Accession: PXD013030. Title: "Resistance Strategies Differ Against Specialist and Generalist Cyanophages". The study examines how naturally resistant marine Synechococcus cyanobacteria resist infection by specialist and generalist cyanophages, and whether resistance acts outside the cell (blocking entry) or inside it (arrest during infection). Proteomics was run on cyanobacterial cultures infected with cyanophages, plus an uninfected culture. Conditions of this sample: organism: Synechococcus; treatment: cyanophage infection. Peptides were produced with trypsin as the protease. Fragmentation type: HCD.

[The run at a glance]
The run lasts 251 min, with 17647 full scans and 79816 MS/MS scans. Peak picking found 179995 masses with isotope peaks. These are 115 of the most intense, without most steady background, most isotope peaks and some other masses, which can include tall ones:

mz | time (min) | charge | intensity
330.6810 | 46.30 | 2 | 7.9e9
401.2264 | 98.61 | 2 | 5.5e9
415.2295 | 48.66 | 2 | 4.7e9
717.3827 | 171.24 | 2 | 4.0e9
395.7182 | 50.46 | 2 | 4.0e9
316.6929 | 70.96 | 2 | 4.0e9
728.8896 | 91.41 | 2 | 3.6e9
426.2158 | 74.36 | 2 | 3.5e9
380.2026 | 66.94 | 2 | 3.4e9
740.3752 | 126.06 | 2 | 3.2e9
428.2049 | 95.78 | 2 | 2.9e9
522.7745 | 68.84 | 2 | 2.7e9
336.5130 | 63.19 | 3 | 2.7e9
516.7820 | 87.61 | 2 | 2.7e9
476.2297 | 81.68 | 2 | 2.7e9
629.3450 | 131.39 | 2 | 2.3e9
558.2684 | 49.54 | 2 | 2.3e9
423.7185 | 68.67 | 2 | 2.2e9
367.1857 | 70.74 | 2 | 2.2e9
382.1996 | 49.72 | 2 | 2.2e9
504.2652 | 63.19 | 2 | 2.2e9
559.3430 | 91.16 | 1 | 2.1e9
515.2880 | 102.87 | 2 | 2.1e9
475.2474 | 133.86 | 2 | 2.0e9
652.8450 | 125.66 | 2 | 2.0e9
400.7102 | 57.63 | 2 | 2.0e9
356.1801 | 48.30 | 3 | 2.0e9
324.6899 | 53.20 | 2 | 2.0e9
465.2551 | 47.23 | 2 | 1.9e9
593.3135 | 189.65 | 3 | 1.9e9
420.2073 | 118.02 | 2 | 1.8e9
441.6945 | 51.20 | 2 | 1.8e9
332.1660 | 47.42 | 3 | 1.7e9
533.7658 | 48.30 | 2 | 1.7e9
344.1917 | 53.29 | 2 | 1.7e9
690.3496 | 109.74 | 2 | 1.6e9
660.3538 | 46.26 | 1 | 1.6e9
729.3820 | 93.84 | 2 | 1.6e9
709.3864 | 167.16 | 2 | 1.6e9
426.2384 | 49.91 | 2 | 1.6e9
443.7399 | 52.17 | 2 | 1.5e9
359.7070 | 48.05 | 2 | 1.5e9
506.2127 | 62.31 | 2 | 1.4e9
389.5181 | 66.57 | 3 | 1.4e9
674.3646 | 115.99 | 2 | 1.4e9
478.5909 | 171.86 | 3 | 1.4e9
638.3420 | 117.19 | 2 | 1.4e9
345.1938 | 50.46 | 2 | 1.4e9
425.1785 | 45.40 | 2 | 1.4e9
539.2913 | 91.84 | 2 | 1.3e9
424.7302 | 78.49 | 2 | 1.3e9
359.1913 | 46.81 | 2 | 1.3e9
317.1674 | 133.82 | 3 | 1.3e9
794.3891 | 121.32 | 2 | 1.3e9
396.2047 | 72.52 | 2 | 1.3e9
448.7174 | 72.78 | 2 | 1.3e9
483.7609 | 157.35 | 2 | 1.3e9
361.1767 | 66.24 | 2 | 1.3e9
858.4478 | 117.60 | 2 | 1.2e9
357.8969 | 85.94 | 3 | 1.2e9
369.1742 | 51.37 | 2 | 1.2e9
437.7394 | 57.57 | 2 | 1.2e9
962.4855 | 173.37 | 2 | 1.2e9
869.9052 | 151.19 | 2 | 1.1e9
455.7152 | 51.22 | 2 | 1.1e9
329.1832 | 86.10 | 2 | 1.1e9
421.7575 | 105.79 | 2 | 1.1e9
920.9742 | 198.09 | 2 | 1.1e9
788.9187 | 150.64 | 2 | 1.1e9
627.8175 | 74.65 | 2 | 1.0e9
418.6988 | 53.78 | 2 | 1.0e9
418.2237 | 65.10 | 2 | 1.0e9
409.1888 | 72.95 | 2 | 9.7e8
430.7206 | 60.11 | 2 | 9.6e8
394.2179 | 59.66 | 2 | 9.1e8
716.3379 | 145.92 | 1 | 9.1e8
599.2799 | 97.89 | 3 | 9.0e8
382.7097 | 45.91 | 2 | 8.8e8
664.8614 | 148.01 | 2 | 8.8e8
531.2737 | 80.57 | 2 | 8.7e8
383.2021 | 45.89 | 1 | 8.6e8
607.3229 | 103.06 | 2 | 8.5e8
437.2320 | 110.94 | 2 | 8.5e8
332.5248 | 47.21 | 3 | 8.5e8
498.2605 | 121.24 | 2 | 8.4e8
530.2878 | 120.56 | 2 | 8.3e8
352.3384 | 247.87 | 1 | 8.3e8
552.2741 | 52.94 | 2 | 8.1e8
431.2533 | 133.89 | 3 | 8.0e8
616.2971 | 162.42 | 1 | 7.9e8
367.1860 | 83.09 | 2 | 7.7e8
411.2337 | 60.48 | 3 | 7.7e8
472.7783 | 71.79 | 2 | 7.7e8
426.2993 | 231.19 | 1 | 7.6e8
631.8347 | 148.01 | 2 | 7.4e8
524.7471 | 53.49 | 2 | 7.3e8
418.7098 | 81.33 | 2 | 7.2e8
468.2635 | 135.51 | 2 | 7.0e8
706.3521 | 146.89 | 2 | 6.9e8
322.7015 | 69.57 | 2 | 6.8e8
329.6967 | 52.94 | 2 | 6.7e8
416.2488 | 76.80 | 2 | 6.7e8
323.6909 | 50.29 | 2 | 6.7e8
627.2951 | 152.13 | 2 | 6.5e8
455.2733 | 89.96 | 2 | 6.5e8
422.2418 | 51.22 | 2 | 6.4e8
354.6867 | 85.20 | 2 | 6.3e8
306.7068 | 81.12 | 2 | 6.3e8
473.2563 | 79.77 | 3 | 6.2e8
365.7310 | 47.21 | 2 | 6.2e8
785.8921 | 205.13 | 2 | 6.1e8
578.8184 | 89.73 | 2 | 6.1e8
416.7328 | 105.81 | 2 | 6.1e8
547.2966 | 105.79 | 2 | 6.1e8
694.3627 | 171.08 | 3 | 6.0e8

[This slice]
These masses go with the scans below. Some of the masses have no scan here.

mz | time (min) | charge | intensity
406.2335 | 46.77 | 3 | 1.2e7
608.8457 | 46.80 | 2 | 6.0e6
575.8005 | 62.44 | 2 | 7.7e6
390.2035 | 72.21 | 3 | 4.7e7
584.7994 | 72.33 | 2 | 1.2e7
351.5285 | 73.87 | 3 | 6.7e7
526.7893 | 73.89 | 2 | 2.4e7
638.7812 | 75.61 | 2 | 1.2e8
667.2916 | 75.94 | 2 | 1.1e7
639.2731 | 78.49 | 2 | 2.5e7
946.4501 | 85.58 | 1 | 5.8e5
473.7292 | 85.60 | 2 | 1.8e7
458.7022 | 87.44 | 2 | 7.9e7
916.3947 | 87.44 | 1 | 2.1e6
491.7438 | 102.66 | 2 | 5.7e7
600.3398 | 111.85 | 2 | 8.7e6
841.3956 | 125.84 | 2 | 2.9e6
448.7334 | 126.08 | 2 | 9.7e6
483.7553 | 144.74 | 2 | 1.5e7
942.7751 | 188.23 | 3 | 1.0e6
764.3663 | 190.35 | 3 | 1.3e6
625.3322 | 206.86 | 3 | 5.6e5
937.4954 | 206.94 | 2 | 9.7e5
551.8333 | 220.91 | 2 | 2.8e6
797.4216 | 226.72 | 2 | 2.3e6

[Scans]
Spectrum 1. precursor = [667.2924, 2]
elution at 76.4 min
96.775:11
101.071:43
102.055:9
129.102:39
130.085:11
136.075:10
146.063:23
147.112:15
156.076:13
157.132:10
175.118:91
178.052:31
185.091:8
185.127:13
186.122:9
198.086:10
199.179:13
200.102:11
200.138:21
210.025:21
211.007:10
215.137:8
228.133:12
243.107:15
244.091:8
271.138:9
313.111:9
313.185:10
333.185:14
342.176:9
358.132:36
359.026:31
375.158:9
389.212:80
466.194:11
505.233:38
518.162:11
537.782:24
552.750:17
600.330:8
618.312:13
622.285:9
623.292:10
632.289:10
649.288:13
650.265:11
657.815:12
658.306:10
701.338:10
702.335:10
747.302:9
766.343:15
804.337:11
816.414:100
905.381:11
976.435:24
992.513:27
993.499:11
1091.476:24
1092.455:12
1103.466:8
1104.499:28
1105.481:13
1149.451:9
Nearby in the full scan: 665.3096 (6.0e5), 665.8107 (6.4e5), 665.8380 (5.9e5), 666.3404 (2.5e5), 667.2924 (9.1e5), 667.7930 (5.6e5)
Peptide call: (+57.02)-ANDC(+57.02)PTIGDSAR (fair)
Peak assignments: y1 (175.12), y3 (333.19), y5 (505.23), y6 (618.31), y8 (816.41), y9 (976.44), y10 (1091.48), b2 (243.11), b3 (358.13), b4 (518.16), y7-NH3 (702.34), a1 (101.07)

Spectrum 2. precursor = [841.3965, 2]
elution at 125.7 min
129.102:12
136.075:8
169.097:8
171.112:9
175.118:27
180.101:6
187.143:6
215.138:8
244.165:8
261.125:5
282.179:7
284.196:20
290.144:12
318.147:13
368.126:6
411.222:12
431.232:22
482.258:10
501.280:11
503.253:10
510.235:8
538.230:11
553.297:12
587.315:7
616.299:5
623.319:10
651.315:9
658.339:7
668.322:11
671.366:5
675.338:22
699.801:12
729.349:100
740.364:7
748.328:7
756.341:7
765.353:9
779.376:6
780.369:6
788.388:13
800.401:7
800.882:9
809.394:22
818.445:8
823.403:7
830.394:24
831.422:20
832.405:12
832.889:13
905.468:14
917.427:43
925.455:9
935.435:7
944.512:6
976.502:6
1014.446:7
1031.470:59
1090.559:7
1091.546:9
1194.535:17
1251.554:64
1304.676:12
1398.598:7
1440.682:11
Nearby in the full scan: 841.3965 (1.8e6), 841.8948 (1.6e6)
Peptide call: IGLM(+15.99)GYNSTPENVDR (firm)
Peak assignments: y1 (175.12), y2 (290.14), y4 (503.25), y6 (729.35), y7 (830.39), y8 (917.43), y9 (1031.47), y10 (1194.54), y11 (1251.55), y12 (1398.60), y12(2+) (699.80), y13(2+) (756.34), b2 (171.11), b3 (284.20), b4 (431.23), b6 (651.32), b7 (765.35), y9-NH3 (1014.45), b6-CH4SO (587.32), b7-NH3 (748.33), b8-CH4SO (788.39), a6 (623.32), p-CH4SO(2+) (809.39), int LM(+15.99) (261.13), int GLM(+15.99) (318.15), int M(+15.99)GY (368.13), immonium Y (136.08)

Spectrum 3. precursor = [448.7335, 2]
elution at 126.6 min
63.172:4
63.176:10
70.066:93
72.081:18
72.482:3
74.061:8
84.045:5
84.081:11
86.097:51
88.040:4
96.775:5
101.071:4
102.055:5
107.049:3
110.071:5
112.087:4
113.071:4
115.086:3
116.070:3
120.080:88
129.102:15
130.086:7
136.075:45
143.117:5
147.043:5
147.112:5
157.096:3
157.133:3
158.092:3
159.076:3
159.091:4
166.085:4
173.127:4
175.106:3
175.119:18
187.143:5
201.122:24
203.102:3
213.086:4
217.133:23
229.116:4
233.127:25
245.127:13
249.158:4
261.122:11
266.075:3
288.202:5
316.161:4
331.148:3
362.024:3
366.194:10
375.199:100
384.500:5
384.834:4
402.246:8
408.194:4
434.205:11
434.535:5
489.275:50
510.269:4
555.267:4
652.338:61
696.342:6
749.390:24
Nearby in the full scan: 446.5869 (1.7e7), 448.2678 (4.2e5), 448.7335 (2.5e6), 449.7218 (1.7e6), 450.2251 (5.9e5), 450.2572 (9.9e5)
Peptide call: FPYSLNR (firm)
Peak assignments: y1 (175.12), y3 (402.25), y4 (489.28), y5 (652.34), y6 (749.39), y6(2+) (375.20), b2 (245.13), b3 (408.19), y1-NH3 (158.09), y6-H2O(2+) (366.19), a2 (217.13), int SL-CO (173.13), int SL (201.12), int PY-CO (233.13), int PY (261.12), immonium P (70.07), immonium L/I (86.10), immonium R-NH3 (112.09), immonium F (120.08), immonium Y (136.08)

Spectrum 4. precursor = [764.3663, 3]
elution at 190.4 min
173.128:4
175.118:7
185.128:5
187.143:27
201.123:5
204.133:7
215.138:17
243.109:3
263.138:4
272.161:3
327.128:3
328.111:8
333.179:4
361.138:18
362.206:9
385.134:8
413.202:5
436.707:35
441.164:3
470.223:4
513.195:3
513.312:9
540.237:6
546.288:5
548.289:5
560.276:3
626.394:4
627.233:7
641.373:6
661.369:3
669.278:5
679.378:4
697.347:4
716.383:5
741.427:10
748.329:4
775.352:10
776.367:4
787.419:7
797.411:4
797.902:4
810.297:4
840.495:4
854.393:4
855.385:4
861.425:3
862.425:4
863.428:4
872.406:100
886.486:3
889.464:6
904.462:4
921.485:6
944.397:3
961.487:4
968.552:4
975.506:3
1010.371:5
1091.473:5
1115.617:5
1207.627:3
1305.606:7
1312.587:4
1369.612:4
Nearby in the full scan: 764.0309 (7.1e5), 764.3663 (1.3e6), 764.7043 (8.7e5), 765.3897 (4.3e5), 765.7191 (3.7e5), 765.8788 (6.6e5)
Peptide call: unknown

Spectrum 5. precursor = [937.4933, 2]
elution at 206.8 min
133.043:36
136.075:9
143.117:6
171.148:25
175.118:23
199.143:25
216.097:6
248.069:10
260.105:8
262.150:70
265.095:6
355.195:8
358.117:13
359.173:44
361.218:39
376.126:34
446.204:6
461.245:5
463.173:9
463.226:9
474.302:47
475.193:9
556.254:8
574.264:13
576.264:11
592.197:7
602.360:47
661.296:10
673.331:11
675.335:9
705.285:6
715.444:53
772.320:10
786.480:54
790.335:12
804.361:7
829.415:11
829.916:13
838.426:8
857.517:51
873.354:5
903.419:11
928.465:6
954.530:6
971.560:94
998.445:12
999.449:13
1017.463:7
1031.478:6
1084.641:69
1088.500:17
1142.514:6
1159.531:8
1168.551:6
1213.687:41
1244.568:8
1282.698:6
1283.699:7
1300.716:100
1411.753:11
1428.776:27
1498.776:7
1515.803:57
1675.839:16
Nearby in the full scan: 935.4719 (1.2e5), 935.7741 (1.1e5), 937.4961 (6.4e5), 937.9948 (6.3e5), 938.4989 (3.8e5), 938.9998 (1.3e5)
Peptide call: VVC(+57.02)SQSELNAALQLVSR (firm)
Peak assignments: y1 (175.12), y2 (262.15), y3 (361.22), y4 (474.30), y5 (602.36), y6 (715.44), y7 (786.48), y8 (857.52), y9 (971.56), y10 (1084.64), y11 (1213.69), y12 (1300.72), y13 (1428.78), y14 (1515.80), y15 (1675.84), y15(2+) (838.43), b2 (199.14), b3 (359.17), b4 (446.20), b5 (574.26), b6 (661.30), b7 (790.34), b8 (903.42), b9 (1017.46), b10 (1088.50), b11 (1159.53), y9-NH3 (954.53), y12-H2O (1282.70), y12-NH3 (1283.70), y13-NH3 (1411.75), y14-NH3 (1498.78), y15-H2O(2+) (829.42), y15-NH3(2+) (829.92), b5-H2O (556.25), b7-H2O (772.32), b9-H2O (999.45), b11-NH3 (1142.51), a2 (171.15), int SQ (216.10), int C(+57.02)S (248.07), int VC(+57.02) (260.11), int C(+57.02)SQ-H2O (358.12), int C(+57.02)SQ (376.13), int VC(+57.02)SQ (475.19), immonium C(cam) (133.04)

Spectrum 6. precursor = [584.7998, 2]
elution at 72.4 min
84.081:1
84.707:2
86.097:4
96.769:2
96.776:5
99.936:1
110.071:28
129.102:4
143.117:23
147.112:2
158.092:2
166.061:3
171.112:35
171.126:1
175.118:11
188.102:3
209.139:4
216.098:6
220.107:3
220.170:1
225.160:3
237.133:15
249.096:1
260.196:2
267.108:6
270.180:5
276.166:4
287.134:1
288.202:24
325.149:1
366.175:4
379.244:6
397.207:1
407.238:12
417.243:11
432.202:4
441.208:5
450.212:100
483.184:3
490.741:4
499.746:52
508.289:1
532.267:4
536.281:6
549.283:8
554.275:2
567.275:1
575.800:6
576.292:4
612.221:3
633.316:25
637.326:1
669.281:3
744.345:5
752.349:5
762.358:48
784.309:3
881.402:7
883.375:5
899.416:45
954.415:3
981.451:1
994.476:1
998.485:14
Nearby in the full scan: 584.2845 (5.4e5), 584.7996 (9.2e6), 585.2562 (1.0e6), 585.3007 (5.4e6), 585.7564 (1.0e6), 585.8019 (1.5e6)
Peptide call: AVVHETDELR (firm)
Peak assignments: y1 (175.12), y2 (288.20), y3 (417.24), y4 (532.27), y5 (633.32), y6 (762.36), y7 (899.42), y7(2+) (450.21), y8 (998.49), y8(2+) (499.75), y9(2+) (549.28), b2 (171.11), b3 (270.18), b4 (407.24), b5 (536.28), b6 (637.33), b7 (752.35), b8 (881.40), b9 (994.48), y1-NH3 (158.09), y6-H2O (744.35), y8-NH3 (981.45), y8-H2O(2+) (490.74), a2 (143.12), a4 (379.24), int VH-CO (209.14), int VH (237.13), int HE-H2O (249.10), int HE (267.11), int VHE (366.18), int HETD (483.18), immonium L/I (86.10), immonium H (110.07)

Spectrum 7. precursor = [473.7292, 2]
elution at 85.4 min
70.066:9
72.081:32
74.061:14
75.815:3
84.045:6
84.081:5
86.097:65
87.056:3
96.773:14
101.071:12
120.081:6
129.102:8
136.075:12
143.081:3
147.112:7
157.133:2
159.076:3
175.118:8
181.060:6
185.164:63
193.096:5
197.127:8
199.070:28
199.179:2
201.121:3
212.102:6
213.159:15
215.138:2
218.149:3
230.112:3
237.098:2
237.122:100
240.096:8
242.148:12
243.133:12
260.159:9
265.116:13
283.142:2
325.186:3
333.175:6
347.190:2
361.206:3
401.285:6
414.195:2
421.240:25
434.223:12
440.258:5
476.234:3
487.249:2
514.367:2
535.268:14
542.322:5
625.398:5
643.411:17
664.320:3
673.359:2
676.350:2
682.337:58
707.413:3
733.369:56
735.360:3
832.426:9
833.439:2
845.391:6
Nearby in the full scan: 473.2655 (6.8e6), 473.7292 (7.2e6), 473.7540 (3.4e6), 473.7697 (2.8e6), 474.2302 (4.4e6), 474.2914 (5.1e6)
Peptide call: TYFTTGEK (firm)
Peak assignments: y1 (147.11), y3 (333.18), y4 (434.22), y5 (535.27), y6 (682.34), y7 (845.39), b2 (265.12), y1-H2O (129.10), y6-H2O (664.32), y7-H2O(2+) (414.20), a1 (74.06), a2 (237.12), immonium E-H2O (84.05), immonium K-NH3 (84.08), immonium F (120.08), immonium Y (136.08)

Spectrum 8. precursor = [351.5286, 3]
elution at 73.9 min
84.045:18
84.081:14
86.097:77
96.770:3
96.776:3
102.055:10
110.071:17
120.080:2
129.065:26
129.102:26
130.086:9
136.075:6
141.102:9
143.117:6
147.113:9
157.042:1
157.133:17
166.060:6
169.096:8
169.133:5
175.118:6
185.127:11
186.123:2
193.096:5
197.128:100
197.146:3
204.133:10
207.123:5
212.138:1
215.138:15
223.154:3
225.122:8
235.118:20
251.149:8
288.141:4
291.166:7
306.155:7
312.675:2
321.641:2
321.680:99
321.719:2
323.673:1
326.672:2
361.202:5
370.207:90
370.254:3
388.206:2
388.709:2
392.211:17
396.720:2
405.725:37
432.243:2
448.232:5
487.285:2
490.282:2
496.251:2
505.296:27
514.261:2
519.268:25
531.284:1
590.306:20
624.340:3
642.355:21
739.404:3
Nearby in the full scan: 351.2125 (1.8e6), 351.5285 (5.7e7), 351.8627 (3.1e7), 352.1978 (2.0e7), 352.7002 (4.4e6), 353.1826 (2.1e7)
Peptide call: EIAPHLTSGK (firm)
Peak assignments: y1 (147.11), y2 (204.13), y3 (291.17), y4 (392.21), y5 (505.30), y6 (642.36), y6(2+) (321.68), y7 (739.40), y7(2+) (370.21), y8(2+) (405.73), y1-H2O (129.10), y1-NH3 (130.09), y2-H2O (186.12), y5-H2O (487.29), y6-H2O (624.34), y6-H2O(2+) (312.68), y7-H2O(2+) (361.20), y8-H2O(2+) (396.72), b2-H2O (225.12), a1 (102.06), a2 (215.14), int AP-CO (141.10), int IA-CO (157.13), int AP (169.10), int IA (185.13), int PH-CO (207.12), int HL-CO (223.15), int PH (235.12), int HL (251.15), int APH (306.16), immonium E-H2O (84.05), immonium K-NH3 (84.08), immonium L/I (86.10), immonium H (110.07)

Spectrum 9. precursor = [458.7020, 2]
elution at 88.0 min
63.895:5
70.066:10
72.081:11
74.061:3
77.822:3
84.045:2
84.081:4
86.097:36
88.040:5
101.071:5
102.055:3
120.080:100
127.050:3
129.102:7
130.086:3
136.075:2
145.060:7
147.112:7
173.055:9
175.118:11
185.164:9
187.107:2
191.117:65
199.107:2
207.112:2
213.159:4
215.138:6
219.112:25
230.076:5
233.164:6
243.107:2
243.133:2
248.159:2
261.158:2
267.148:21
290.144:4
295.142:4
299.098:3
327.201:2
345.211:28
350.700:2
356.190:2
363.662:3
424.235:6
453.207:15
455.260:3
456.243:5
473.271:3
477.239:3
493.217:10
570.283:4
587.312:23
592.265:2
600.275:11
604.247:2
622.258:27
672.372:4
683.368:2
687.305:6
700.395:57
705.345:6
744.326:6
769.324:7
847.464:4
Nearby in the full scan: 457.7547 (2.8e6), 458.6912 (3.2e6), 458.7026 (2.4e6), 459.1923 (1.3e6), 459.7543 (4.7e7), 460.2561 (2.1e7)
Peptide call: FFESC(+57.02)AR (firm)
Peak assignments: y1 (175.12), y4 (493.22), y5 (622.26), y6 (769.32), b2 (295.14), y5-H2O (604.25), a2 (267.15), immonium E-H2O (84.05), immonium E (102.06), immonium F (120.08)

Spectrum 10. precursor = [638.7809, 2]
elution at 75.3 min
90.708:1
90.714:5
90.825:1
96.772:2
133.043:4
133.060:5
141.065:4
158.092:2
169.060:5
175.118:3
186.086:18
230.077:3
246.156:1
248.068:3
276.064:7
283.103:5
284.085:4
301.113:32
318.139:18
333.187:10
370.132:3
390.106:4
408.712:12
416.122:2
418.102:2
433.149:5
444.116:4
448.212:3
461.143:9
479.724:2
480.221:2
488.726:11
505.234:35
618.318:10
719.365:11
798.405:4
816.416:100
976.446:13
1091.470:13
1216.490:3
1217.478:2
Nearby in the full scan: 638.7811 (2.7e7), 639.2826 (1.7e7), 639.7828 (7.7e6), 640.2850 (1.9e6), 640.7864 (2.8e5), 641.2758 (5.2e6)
Peptide call: ANDC(+57.02)PTIGDSAR (firm)
Peak assignments: y1 (175.12), y2 (246.16), y3 (333.19), y4 (448.21), y5 (505.23), y6 (618.32), y7 (719.37), y8 (816.42), y8(2+) (408.71), y9 (976.45), y9(2+) (488.73), y10 (1091.47), b2 (186.09), b3 (301.11), b4 (461.14), y8-H2O (798.41), y9-H2O(2+) (479.72), b2-NH3 (169.06), b3-H2O (283.10), b3-NH3 (284.09), b4-NH3 (444.12), a2 (158.09), a4 (433.15), int ND (230.08), int DC(+57.02)-CO (248.07), int DC(+57.02) (276.06), int NDC(+57.02) (390.11), immonium C(cam) (133.04)

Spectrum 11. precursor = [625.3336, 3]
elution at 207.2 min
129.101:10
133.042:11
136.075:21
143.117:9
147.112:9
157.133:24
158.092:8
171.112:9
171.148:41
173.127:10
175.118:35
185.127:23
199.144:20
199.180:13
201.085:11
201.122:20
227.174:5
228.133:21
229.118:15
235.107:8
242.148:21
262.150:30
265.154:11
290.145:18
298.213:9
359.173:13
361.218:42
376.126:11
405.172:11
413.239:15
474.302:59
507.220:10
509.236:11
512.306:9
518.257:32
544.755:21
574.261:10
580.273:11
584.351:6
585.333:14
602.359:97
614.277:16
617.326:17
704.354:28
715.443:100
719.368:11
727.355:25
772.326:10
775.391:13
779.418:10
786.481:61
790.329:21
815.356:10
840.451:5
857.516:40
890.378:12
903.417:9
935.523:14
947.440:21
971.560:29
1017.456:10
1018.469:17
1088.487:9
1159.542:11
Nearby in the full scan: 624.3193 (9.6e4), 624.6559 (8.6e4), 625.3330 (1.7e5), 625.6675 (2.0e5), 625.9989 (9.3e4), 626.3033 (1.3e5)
Same neutral mass as scan 5, in a different charge state and at about the same time. The peaks in common include that scan's y2, y3, y4, y5, y6, y7, y8 and y9.
Peptide call: VVC(+57.02)SQSELNAALQLVSR (firm)
Peak assignments: y1 (175.12), y2 (262.15), y3 (361.22), y4 (474.30), y5 (602.36), y6 (715.44), y7 (786.48), y8 (857.52), y9 (971.56), b2 (199.14), b3 (359.17), b5 (574.26), b7 (790.33), b8 (903.42), b9 (1017.46), b11 (1159.54), y1-NH3 (158.09), y5-H2O (584.35), y5-NH3 (585.33), b7-H2O (772.33), a2 (171.15), int AL-CO (157.13), int AL (185.13), int LN (228.13), int LQ (242.15), int C(+57.02)SQ (376.13), immonium C(cam) (133.04)

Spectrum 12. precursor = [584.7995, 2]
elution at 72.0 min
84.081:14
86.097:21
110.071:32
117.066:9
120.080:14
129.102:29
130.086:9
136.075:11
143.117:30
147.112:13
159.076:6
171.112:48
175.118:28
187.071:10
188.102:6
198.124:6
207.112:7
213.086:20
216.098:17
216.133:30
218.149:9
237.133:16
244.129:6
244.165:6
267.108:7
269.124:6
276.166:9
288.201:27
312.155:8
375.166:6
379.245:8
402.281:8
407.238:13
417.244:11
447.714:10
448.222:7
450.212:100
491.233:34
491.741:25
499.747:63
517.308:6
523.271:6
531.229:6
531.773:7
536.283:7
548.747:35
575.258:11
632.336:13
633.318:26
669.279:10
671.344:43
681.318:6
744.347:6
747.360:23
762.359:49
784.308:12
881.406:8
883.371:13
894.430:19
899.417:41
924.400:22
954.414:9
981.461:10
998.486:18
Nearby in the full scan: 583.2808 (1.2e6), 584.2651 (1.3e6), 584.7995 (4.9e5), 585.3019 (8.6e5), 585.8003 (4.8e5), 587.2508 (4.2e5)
Same precursor as scan 6 and at about the same time. The peaks in common include scan 6's y2, y3, y5, y6, y7, y7(2+), y8 and y8(2+).
Peptide call: AVVHETDELR (firm)
Peak assignments: y1 (175.12), y2 (288.20), y3 (417.24), y5 (633.32), y6 (762.36), y7 (899.42), y7(2+) (450.21), y8 (998.49), y8(2+) (499.75), b2 (171.11), b4 (407.24), b5 (536.28), y6-H2O (744.35), y8-NH3 (981.46), y8-NH3(2+) (491.23), a2 (143.12), a4 (379.25), int VH (237.13), int HE (267.11), immonium L/I (86.10), immonium H (110.07)

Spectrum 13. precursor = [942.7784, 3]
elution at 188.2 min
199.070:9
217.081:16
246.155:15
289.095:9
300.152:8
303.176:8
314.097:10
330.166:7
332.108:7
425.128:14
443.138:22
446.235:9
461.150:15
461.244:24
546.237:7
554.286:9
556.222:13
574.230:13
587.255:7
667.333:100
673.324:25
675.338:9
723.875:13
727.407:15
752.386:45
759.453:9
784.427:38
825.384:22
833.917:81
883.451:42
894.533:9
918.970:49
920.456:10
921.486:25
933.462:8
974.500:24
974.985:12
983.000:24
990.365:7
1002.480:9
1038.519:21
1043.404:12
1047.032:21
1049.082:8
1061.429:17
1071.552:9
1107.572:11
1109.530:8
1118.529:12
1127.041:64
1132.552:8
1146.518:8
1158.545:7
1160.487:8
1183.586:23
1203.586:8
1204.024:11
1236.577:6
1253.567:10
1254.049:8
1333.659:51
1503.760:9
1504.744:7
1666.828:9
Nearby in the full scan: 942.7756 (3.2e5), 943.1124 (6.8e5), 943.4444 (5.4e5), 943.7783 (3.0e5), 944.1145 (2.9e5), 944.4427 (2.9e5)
Peptide call: EDSELC(+57.02)QQAVYGLPEWHGPAIAEAR (firm)
Peak assignments: y2 (246.16), y4 (446.24), y7 (727.41), y8 (784.43), y9 (921.49), y9(2+) (461.24), y10 (1107.57), y10(2+) (554.29), y12 (1333.66), y12(2+) (667.33), y13(2+) (723.88), y14 (1503.76), y14(2+) (752.39), y15 (1666.83), y15(2+) (833.92), y16(2+) (883.45), y17(2+) (918.97), y18(2+) (983.00), y19(2+) (1047.03), y20(2+) (1127.04), y21(2+) (1183.59), b3 (332.11), b4 (461.15), b5 (574.23), b10 (1160.49), y19-NH3(2+) (1038.52), y20-NH3(2+) (1118.53), b3-H2O (314.10), b4-H2O (443.14), b5-H2O (556.22), b9-H2O (1043.40), a2 (217.08), a5 (546.24), int C(+57.02)Q (289.10), int SEL (330.17)

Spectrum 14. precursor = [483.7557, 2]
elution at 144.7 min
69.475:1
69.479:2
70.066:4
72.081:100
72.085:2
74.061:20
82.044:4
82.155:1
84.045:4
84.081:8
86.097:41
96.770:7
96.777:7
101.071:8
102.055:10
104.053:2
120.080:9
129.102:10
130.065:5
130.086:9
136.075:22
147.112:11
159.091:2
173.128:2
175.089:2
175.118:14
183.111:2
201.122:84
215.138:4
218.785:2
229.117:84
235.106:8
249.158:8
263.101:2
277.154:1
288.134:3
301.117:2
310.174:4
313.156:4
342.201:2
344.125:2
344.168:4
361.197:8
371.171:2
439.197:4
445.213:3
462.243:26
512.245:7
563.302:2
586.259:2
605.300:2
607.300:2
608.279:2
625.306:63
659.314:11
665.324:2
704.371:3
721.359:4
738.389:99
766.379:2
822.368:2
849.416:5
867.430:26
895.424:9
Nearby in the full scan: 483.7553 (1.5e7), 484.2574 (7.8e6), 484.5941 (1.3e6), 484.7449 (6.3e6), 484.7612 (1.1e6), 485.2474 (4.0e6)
Peptide call: VEIYTWR (firm)
Peak assignments: y1 (175.12), y2 (361.20), y3 (462.24), y4 (625.31), y4(2+) (313.16), y5 (738.39), y6 (867.43), b2 (229.12), b3 (342.20), y2-NH3 (344.17), y3-NH3 (445.21), y4-H2O (607.30), y4-NH3 (608.28), y5-NH3 (721.36), y6-H2O (849.42), a2 (201.12), int IY-CO (249.16), int IY (277.15), int TW (288.13), immonium V (72.08), immonium T (74.06), immonium E-H2O (84.05), immonium L/I (86.10), immonium E (102.06), immonium Y (136.08), immonium W (159.09)

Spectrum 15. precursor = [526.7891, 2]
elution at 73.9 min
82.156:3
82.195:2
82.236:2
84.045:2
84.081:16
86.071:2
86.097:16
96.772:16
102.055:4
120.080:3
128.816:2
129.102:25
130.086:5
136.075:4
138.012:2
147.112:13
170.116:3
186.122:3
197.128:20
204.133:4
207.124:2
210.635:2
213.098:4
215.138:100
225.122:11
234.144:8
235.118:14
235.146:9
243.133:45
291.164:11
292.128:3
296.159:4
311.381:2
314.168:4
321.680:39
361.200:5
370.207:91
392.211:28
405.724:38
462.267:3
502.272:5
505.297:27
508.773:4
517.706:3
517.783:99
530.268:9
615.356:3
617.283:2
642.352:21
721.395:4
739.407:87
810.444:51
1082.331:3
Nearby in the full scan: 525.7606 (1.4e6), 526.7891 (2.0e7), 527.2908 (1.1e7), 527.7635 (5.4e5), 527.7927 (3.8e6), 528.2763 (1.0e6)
The same neutral mass as scan 8, in a different charge state and at about the same time. Shared peaks include that scan's y3, y4, y5, y6, y6(2+), y7, y7(2+) and y8(2+).
Peptide call: EIAPHLTSGK (firm)
Peak assignments: y1 (147.11), y2 (204.13), y3 (291.16), y4 (392.21), y5 (505.30), y6 (642.35), y6(2+) (321.68), y7 (739.41), y7(2+) (370.21), y8 (810.44), y8(2+) (405.72), y9(2+) (462.27), b2 (243.13), b3 (314.17), y1-H2O (129.10), y1-NH3 (130.09), y2-H2O (186.12), y7-H2O (721.40), y7-H2O(2+) (361.20), b2-H2O (225.12), b3-H2O (296.16), b5-H2O (530.27), a1 (102.06), a2 (215.14), p-H2O(2+) (517.78), int PH-CO (207.12), int PH (235.12), immonium E-H2O (84.05), immonium K-NH3 (84.08), immonium L/I (86.10)

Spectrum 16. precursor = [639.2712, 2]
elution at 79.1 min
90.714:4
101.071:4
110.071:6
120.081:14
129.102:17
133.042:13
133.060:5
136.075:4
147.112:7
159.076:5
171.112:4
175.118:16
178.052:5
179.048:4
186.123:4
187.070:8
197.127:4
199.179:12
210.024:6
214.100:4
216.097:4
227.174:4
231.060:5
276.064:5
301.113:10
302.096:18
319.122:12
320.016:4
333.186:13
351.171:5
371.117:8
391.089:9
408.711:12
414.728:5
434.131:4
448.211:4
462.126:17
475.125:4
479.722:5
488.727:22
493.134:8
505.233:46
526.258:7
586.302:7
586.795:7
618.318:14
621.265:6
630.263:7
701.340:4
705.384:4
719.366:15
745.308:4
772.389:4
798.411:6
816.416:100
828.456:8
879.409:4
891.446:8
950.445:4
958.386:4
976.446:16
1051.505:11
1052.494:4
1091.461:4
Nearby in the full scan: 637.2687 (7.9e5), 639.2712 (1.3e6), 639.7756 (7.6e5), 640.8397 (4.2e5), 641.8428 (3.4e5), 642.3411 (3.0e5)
Against scan 10, this peptide measures about 0.98 Da heavier. Shared peaks include scan 10's y4, y5, y6, y7, y8, y8(2+), y9 and y9(2+). Moved by the same mass: scan 10's b2 to 187.07, b3 to 302.10, b4 to 462.13.
Peptide call: AN(+0.98)DC(+57.02)PTIGDSAR (firm)
Peak assignments: y1 (175.12), y3 (333.19), y4 (448.21), y5 (505.23), y6 (618.32), y7 (719.37), y8 (816.42), y8(2+) (408.71), y9 (976.45), y9(2+) (488.73), b2 (187.07), b3 (302.10), b4 (462.13), y8-H2O (798.41), y9-H2O(2+) (479.72), a2 (159.08), a4 (434.13), p-H2O(2+) (630.26), int IG (171.11), int N(+0.98)D (231.06), int DC(+57.02) (276.06), int N(+0.98)DC(+57.02) (391.09), immonium C(cam) (133.04)

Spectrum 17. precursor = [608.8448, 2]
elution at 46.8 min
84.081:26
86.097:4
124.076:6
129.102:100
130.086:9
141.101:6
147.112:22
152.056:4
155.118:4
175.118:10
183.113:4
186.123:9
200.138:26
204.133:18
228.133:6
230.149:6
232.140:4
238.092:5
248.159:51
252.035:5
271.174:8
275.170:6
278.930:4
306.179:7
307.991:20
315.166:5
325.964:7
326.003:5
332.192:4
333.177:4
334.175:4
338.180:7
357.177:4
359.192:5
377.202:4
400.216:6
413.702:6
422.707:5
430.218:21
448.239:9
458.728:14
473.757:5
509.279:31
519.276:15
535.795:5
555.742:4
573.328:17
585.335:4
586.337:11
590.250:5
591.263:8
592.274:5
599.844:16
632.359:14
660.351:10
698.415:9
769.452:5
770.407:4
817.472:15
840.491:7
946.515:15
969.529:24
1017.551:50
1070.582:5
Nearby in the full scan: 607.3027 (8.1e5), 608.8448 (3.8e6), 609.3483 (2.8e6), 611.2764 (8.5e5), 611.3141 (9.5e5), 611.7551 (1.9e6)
Peptide call: AKAEK(+57.02)IAAETK (good)
Peak assignments: y1 (147.11), y2 (248.16), y3 (377.20), y4 (448.24), y5 (519.28), y6 (632.36), y7 (817.47), y8 (946.52), y8(2+) (473.76), y9 (1017.55), y9(2+) (509.28), y10(2+) (573.33), b2 (200.14), b3 (271.17), b4 (400.22), b5 (585.34), b6 (698.42), b7 (769.45), b8 (840.49), b9 (969.53), b10 (1070.58), b10(2+) (535.80), y1-H2O (129.10), y1-NH3 (130.09), y2-H2O (230.15), y3-H2O (359.19), b2-NH3 (183.11), p-H2O(2+) (599.84), int EK(+57.02) (315.17), immonium K-NH3 (84.08), immonium L/I (86.10)

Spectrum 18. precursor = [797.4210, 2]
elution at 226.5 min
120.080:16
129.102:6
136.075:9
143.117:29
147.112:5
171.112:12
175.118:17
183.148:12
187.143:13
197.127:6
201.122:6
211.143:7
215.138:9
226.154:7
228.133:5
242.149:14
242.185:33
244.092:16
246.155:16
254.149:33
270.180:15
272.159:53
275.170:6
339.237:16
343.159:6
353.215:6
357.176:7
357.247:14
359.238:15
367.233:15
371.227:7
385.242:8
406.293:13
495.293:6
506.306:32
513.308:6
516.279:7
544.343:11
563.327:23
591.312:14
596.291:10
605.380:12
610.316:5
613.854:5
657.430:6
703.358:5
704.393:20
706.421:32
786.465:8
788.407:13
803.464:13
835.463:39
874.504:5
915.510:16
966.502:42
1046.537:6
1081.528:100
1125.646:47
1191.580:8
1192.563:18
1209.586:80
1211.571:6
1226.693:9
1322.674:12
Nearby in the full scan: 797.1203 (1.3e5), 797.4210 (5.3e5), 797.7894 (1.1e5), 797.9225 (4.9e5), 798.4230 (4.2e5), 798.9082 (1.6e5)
Peptide call: LGTLQDMETVFLAR (firm)
Peak assignments: y1 (175.12), y2 (246.16), y3 (359.24), y4 (506.31), y5 (605.38), y6 (706.42), y7 (835.46), y8 (966.50), y9 (1081.53), y10 (1209.59), y11 (1322.67), b2 (171.11), b3 (272.16), b4 (385.24), y10-H2O (1191.58), y10-NH3 (1192.56), y10-H2O(2+) (596.29), y12-H2O(2+) (703.36), b3-H2O (254.15), b4-H2O (367.23), b5-H2O (495.29), b6-H2O (610.32), a2 (143.12), a4 (357.25), p-H2O(2+) (788.41), int TL-CO (187.14), int TL-H2O (197.13), int TV (201.12), int TL (215.14), int LQ (242.15), int QD (244.09), int LQD (357.18), immonium F (120.08)

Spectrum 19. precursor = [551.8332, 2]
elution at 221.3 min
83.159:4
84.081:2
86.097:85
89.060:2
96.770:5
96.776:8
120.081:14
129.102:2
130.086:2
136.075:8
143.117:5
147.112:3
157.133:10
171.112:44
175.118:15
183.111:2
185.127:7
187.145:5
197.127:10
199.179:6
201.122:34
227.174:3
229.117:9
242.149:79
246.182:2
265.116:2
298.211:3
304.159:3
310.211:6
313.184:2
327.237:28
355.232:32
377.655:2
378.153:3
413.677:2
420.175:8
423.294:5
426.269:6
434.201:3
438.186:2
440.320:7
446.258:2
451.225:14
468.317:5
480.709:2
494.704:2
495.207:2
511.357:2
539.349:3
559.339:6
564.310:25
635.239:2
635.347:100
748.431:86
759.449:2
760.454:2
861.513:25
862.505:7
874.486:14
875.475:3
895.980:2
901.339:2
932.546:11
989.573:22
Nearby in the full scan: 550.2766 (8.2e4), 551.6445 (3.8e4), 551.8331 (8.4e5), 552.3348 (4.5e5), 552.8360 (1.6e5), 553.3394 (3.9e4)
Peptide call: LGALIALFER (firm)
Peak assignments: y1 (175.12), y2 (304.16), y3 (451.23), y4 (564.31), y5 (635.35), y6 (748.43), y7 (861.51), y8 (932.55), y9 (989.57), b2 (171.11), b3 (242.15), b4 (355.23), b5 (468.32), b6 (539.35), y3-NH3 (434.20), a2 (143.12), a4 (327.24), a5 (440.32), a6 (511.36), int AL-CO (157.13), int AL (185.13), int LI-CO (199.18), int LI (227.17), int ALI (298.21), immonium L/I (86.10), immonium F (120.08)

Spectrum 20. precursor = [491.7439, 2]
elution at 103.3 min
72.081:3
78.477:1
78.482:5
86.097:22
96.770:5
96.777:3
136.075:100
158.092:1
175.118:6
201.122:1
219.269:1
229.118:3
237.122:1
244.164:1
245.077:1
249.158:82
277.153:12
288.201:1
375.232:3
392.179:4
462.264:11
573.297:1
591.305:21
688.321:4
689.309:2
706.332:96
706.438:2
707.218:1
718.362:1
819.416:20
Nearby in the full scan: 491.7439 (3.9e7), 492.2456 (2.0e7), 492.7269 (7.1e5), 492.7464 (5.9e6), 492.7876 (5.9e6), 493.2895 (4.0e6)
Peptide call: YLDESSLR (firm)
Peak assignments: y1 (175.12), y2 (288.20), y3 (375.23), y4 (462.26), y5 (591.31), y6 (706.33), y7 (819.42), b2 (277.15), b3 (392.18), y1-NH3 (158.09), y5-H2O (573.30), y6-H2O (688.32), y6-NH3 (689.31), a2 (249.16), int SL (201.12), int LD (229.12), int DE (245.08), immonium L/I (86.10), immonium Y (136.08)

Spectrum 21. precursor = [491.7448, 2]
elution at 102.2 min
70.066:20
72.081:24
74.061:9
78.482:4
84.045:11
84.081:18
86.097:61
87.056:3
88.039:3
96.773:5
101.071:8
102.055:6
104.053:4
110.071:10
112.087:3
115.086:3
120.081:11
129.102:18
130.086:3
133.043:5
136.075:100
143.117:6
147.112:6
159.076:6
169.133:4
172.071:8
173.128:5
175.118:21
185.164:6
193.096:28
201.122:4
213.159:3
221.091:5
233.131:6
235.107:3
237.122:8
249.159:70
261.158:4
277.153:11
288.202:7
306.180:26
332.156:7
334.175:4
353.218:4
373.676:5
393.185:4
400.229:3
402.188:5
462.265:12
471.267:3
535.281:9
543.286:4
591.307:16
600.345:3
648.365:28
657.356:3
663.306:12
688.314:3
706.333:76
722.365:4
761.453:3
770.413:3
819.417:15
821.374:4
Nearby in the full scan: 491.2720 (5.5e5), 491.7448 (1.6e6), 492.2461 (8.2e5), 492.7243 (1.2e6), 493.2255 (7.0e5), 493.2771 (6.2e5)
The same precursor as scan 20. Shared peaks include scan 20's b2, y1, y2, y4, y5, y6 and y7.
Peptide call: YLDESSLR (firm)
Peak assignments: y1 (175.12), y2 (288.20), y4 (462.27), y5 (591.31), y6 (706.33), y7 (819.42), b2 (277.15), a2 (249.16), int SL-CO (173.13), int SL (201.12), immonium E-H2O (84.05), immonium L/I (86.10), immonium D (88.04), immonium E (102.06), immonium R-NH3 (112.09), immonium Y (136.08)

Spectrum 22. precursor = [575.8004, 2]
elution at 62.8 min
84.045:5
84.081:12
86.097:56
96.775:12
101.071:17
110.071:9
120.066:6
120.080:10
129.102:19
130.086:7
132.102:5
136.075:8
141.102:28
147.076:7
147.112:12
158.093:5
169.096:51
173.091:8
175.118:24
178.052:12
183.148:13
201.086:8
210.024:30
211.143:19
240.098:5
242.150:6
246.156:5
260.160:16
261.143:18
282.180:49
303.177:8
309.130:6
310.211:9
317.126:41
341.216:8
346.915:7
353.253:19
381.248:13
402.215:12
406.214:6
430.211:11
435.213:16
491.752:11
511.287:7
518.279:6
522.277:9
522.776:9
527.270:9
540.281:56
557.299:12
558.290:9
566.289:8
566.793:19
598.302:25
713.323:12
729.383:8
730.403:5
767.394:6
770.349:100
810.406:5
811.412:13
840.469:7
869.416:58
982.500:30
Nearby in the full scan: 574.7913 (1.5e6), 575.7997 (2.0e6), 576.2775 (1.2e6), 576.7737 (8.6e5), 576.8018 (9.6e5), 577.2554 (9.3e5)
Peptide call: APLVGDASHQR (firm)
Peak assignments: y1 (175.12), y2 (303.18), y4 (527.27), y5 (598.30), y6 (713.32), y7 (770.35), y8 (869.42), y8(2+) (435.21), y9 (982.50), y9(2+) (491.75), y10(2+) (540.28), b2 (169.10), b3 (282.18), b4 (381.25), y1-NH3 (158.09), a2 (141.10), a4 (353.25), p-H2O(2+) (566.79), int PL-CO (183.15), int PL (211.14), int PLV (310.21), immonium Q-NH3 (84.05), immonium L/I (86.10), immonium Q (101.07), immonium H (110.07)

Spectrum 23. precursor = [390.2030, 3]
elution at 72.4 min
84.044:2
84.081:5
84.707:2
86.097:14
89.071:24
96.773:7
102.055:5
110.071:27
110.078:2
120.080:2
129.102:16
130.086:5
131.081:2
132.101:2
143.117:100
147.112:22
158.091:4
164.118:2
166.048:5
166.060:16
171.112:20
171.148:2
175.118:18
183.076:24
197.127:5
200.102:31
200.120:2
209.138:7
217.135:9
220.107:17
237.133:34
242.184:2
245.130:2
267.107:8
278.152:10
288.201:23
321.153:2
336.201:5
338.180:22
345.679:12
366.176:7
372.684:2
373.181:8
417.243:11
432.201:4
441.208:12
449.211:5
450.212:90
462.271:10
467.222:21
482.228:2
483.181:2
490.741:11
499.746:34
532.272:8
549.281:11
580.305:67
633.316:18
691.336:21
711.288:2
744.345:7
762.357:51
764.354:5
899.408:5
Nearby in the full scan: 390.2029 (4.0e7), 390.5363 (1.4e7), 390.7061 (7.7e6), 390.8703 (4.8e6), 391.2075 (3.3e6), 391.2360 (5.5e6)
The same neutral mass as scan 6, at another charge and at about the same time. Recurring here: that scan's y2, y3, y4, y5, y6, y7(2+), y8(2+) and y9(2+).
Peptide call: AVVHETDELR (firm)
Peak assignments: y1 (175.12), y2 (288.20), y3 (417.24), y4 (532.27), y5 (633.32), y6 (762.36), y7(2+) (450.21), y8(2+) (499.75), y9(2+) (549.28), b2 (171.11), y1-NH3 (158.09), y3-H2O(2+) (200.12), y6-H2O (744.35), y8-H2O(2+) (490.74), b8-H2O(2+) (432.20), a2 (143.12), a3 (242.18), int VH-CO (209.14), int VH (237.13), int HE (267.11), int VVH (336.20), int VHE (366.18), int VHET (467.22), int HETD (483.18), immonium E-H2O (84.04), immonium L/I (86.10), immonium E (102.06), immonium H (110.07)

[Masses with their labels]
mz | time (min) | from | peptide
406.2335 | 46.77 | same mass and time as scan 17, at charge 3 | AKAEK(+57.02)IAAETK
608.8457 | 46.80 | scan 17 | AKAEK(+57.02)IAAETK
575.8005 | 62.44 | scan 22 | APLVGDASHQR
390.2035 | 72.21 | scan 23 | AVVHETDELR
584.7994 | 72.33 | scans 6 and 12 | AVVHETDELR
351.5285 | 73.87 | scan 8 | EIAPHLTSGK
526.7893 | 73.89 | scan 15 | EIAPHLTSGK
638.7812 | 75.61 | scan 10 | ANDC(+57.02)PTIGDSAR
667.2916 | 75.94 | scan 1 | (+57.02)-ANDC(+57.02)PTIGDSAR (uncertain)
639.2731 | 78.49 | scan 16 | AN(+0.98)DC(+57.02)PTIGDSAR
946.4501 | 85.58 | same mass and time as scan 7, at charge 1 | TYFTTGEK
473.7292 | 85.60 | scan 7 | TYFTTGEK
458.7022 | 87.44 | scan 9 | FFESC(+57.02)AR
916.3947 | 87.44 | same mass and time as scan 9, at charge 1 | FFESC(+57.02)AR
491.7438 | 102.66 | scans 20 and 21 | YLDESSLR
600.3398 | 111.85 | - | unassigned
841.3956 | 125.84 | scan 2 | IGLM(+15.99)GYNSTPENVDR
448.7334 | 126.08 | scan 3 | FPYSLNR
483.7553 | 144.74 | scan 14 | VEIYTWR
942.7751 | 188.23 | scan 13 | EDSELC(+57.02)QQAVYGLPEWHGPAIAEAR
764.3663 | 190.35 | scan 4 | unassigned
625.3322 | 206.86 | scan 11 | VVC(+57.02)SQSELNAALQLVSR
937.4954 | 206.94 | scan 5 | VVC(+57.02)SQSELNAALQLVSR
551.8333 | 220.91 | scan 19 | LGALIALFER
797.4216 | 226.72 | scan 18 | LGTLQDMETVFLAR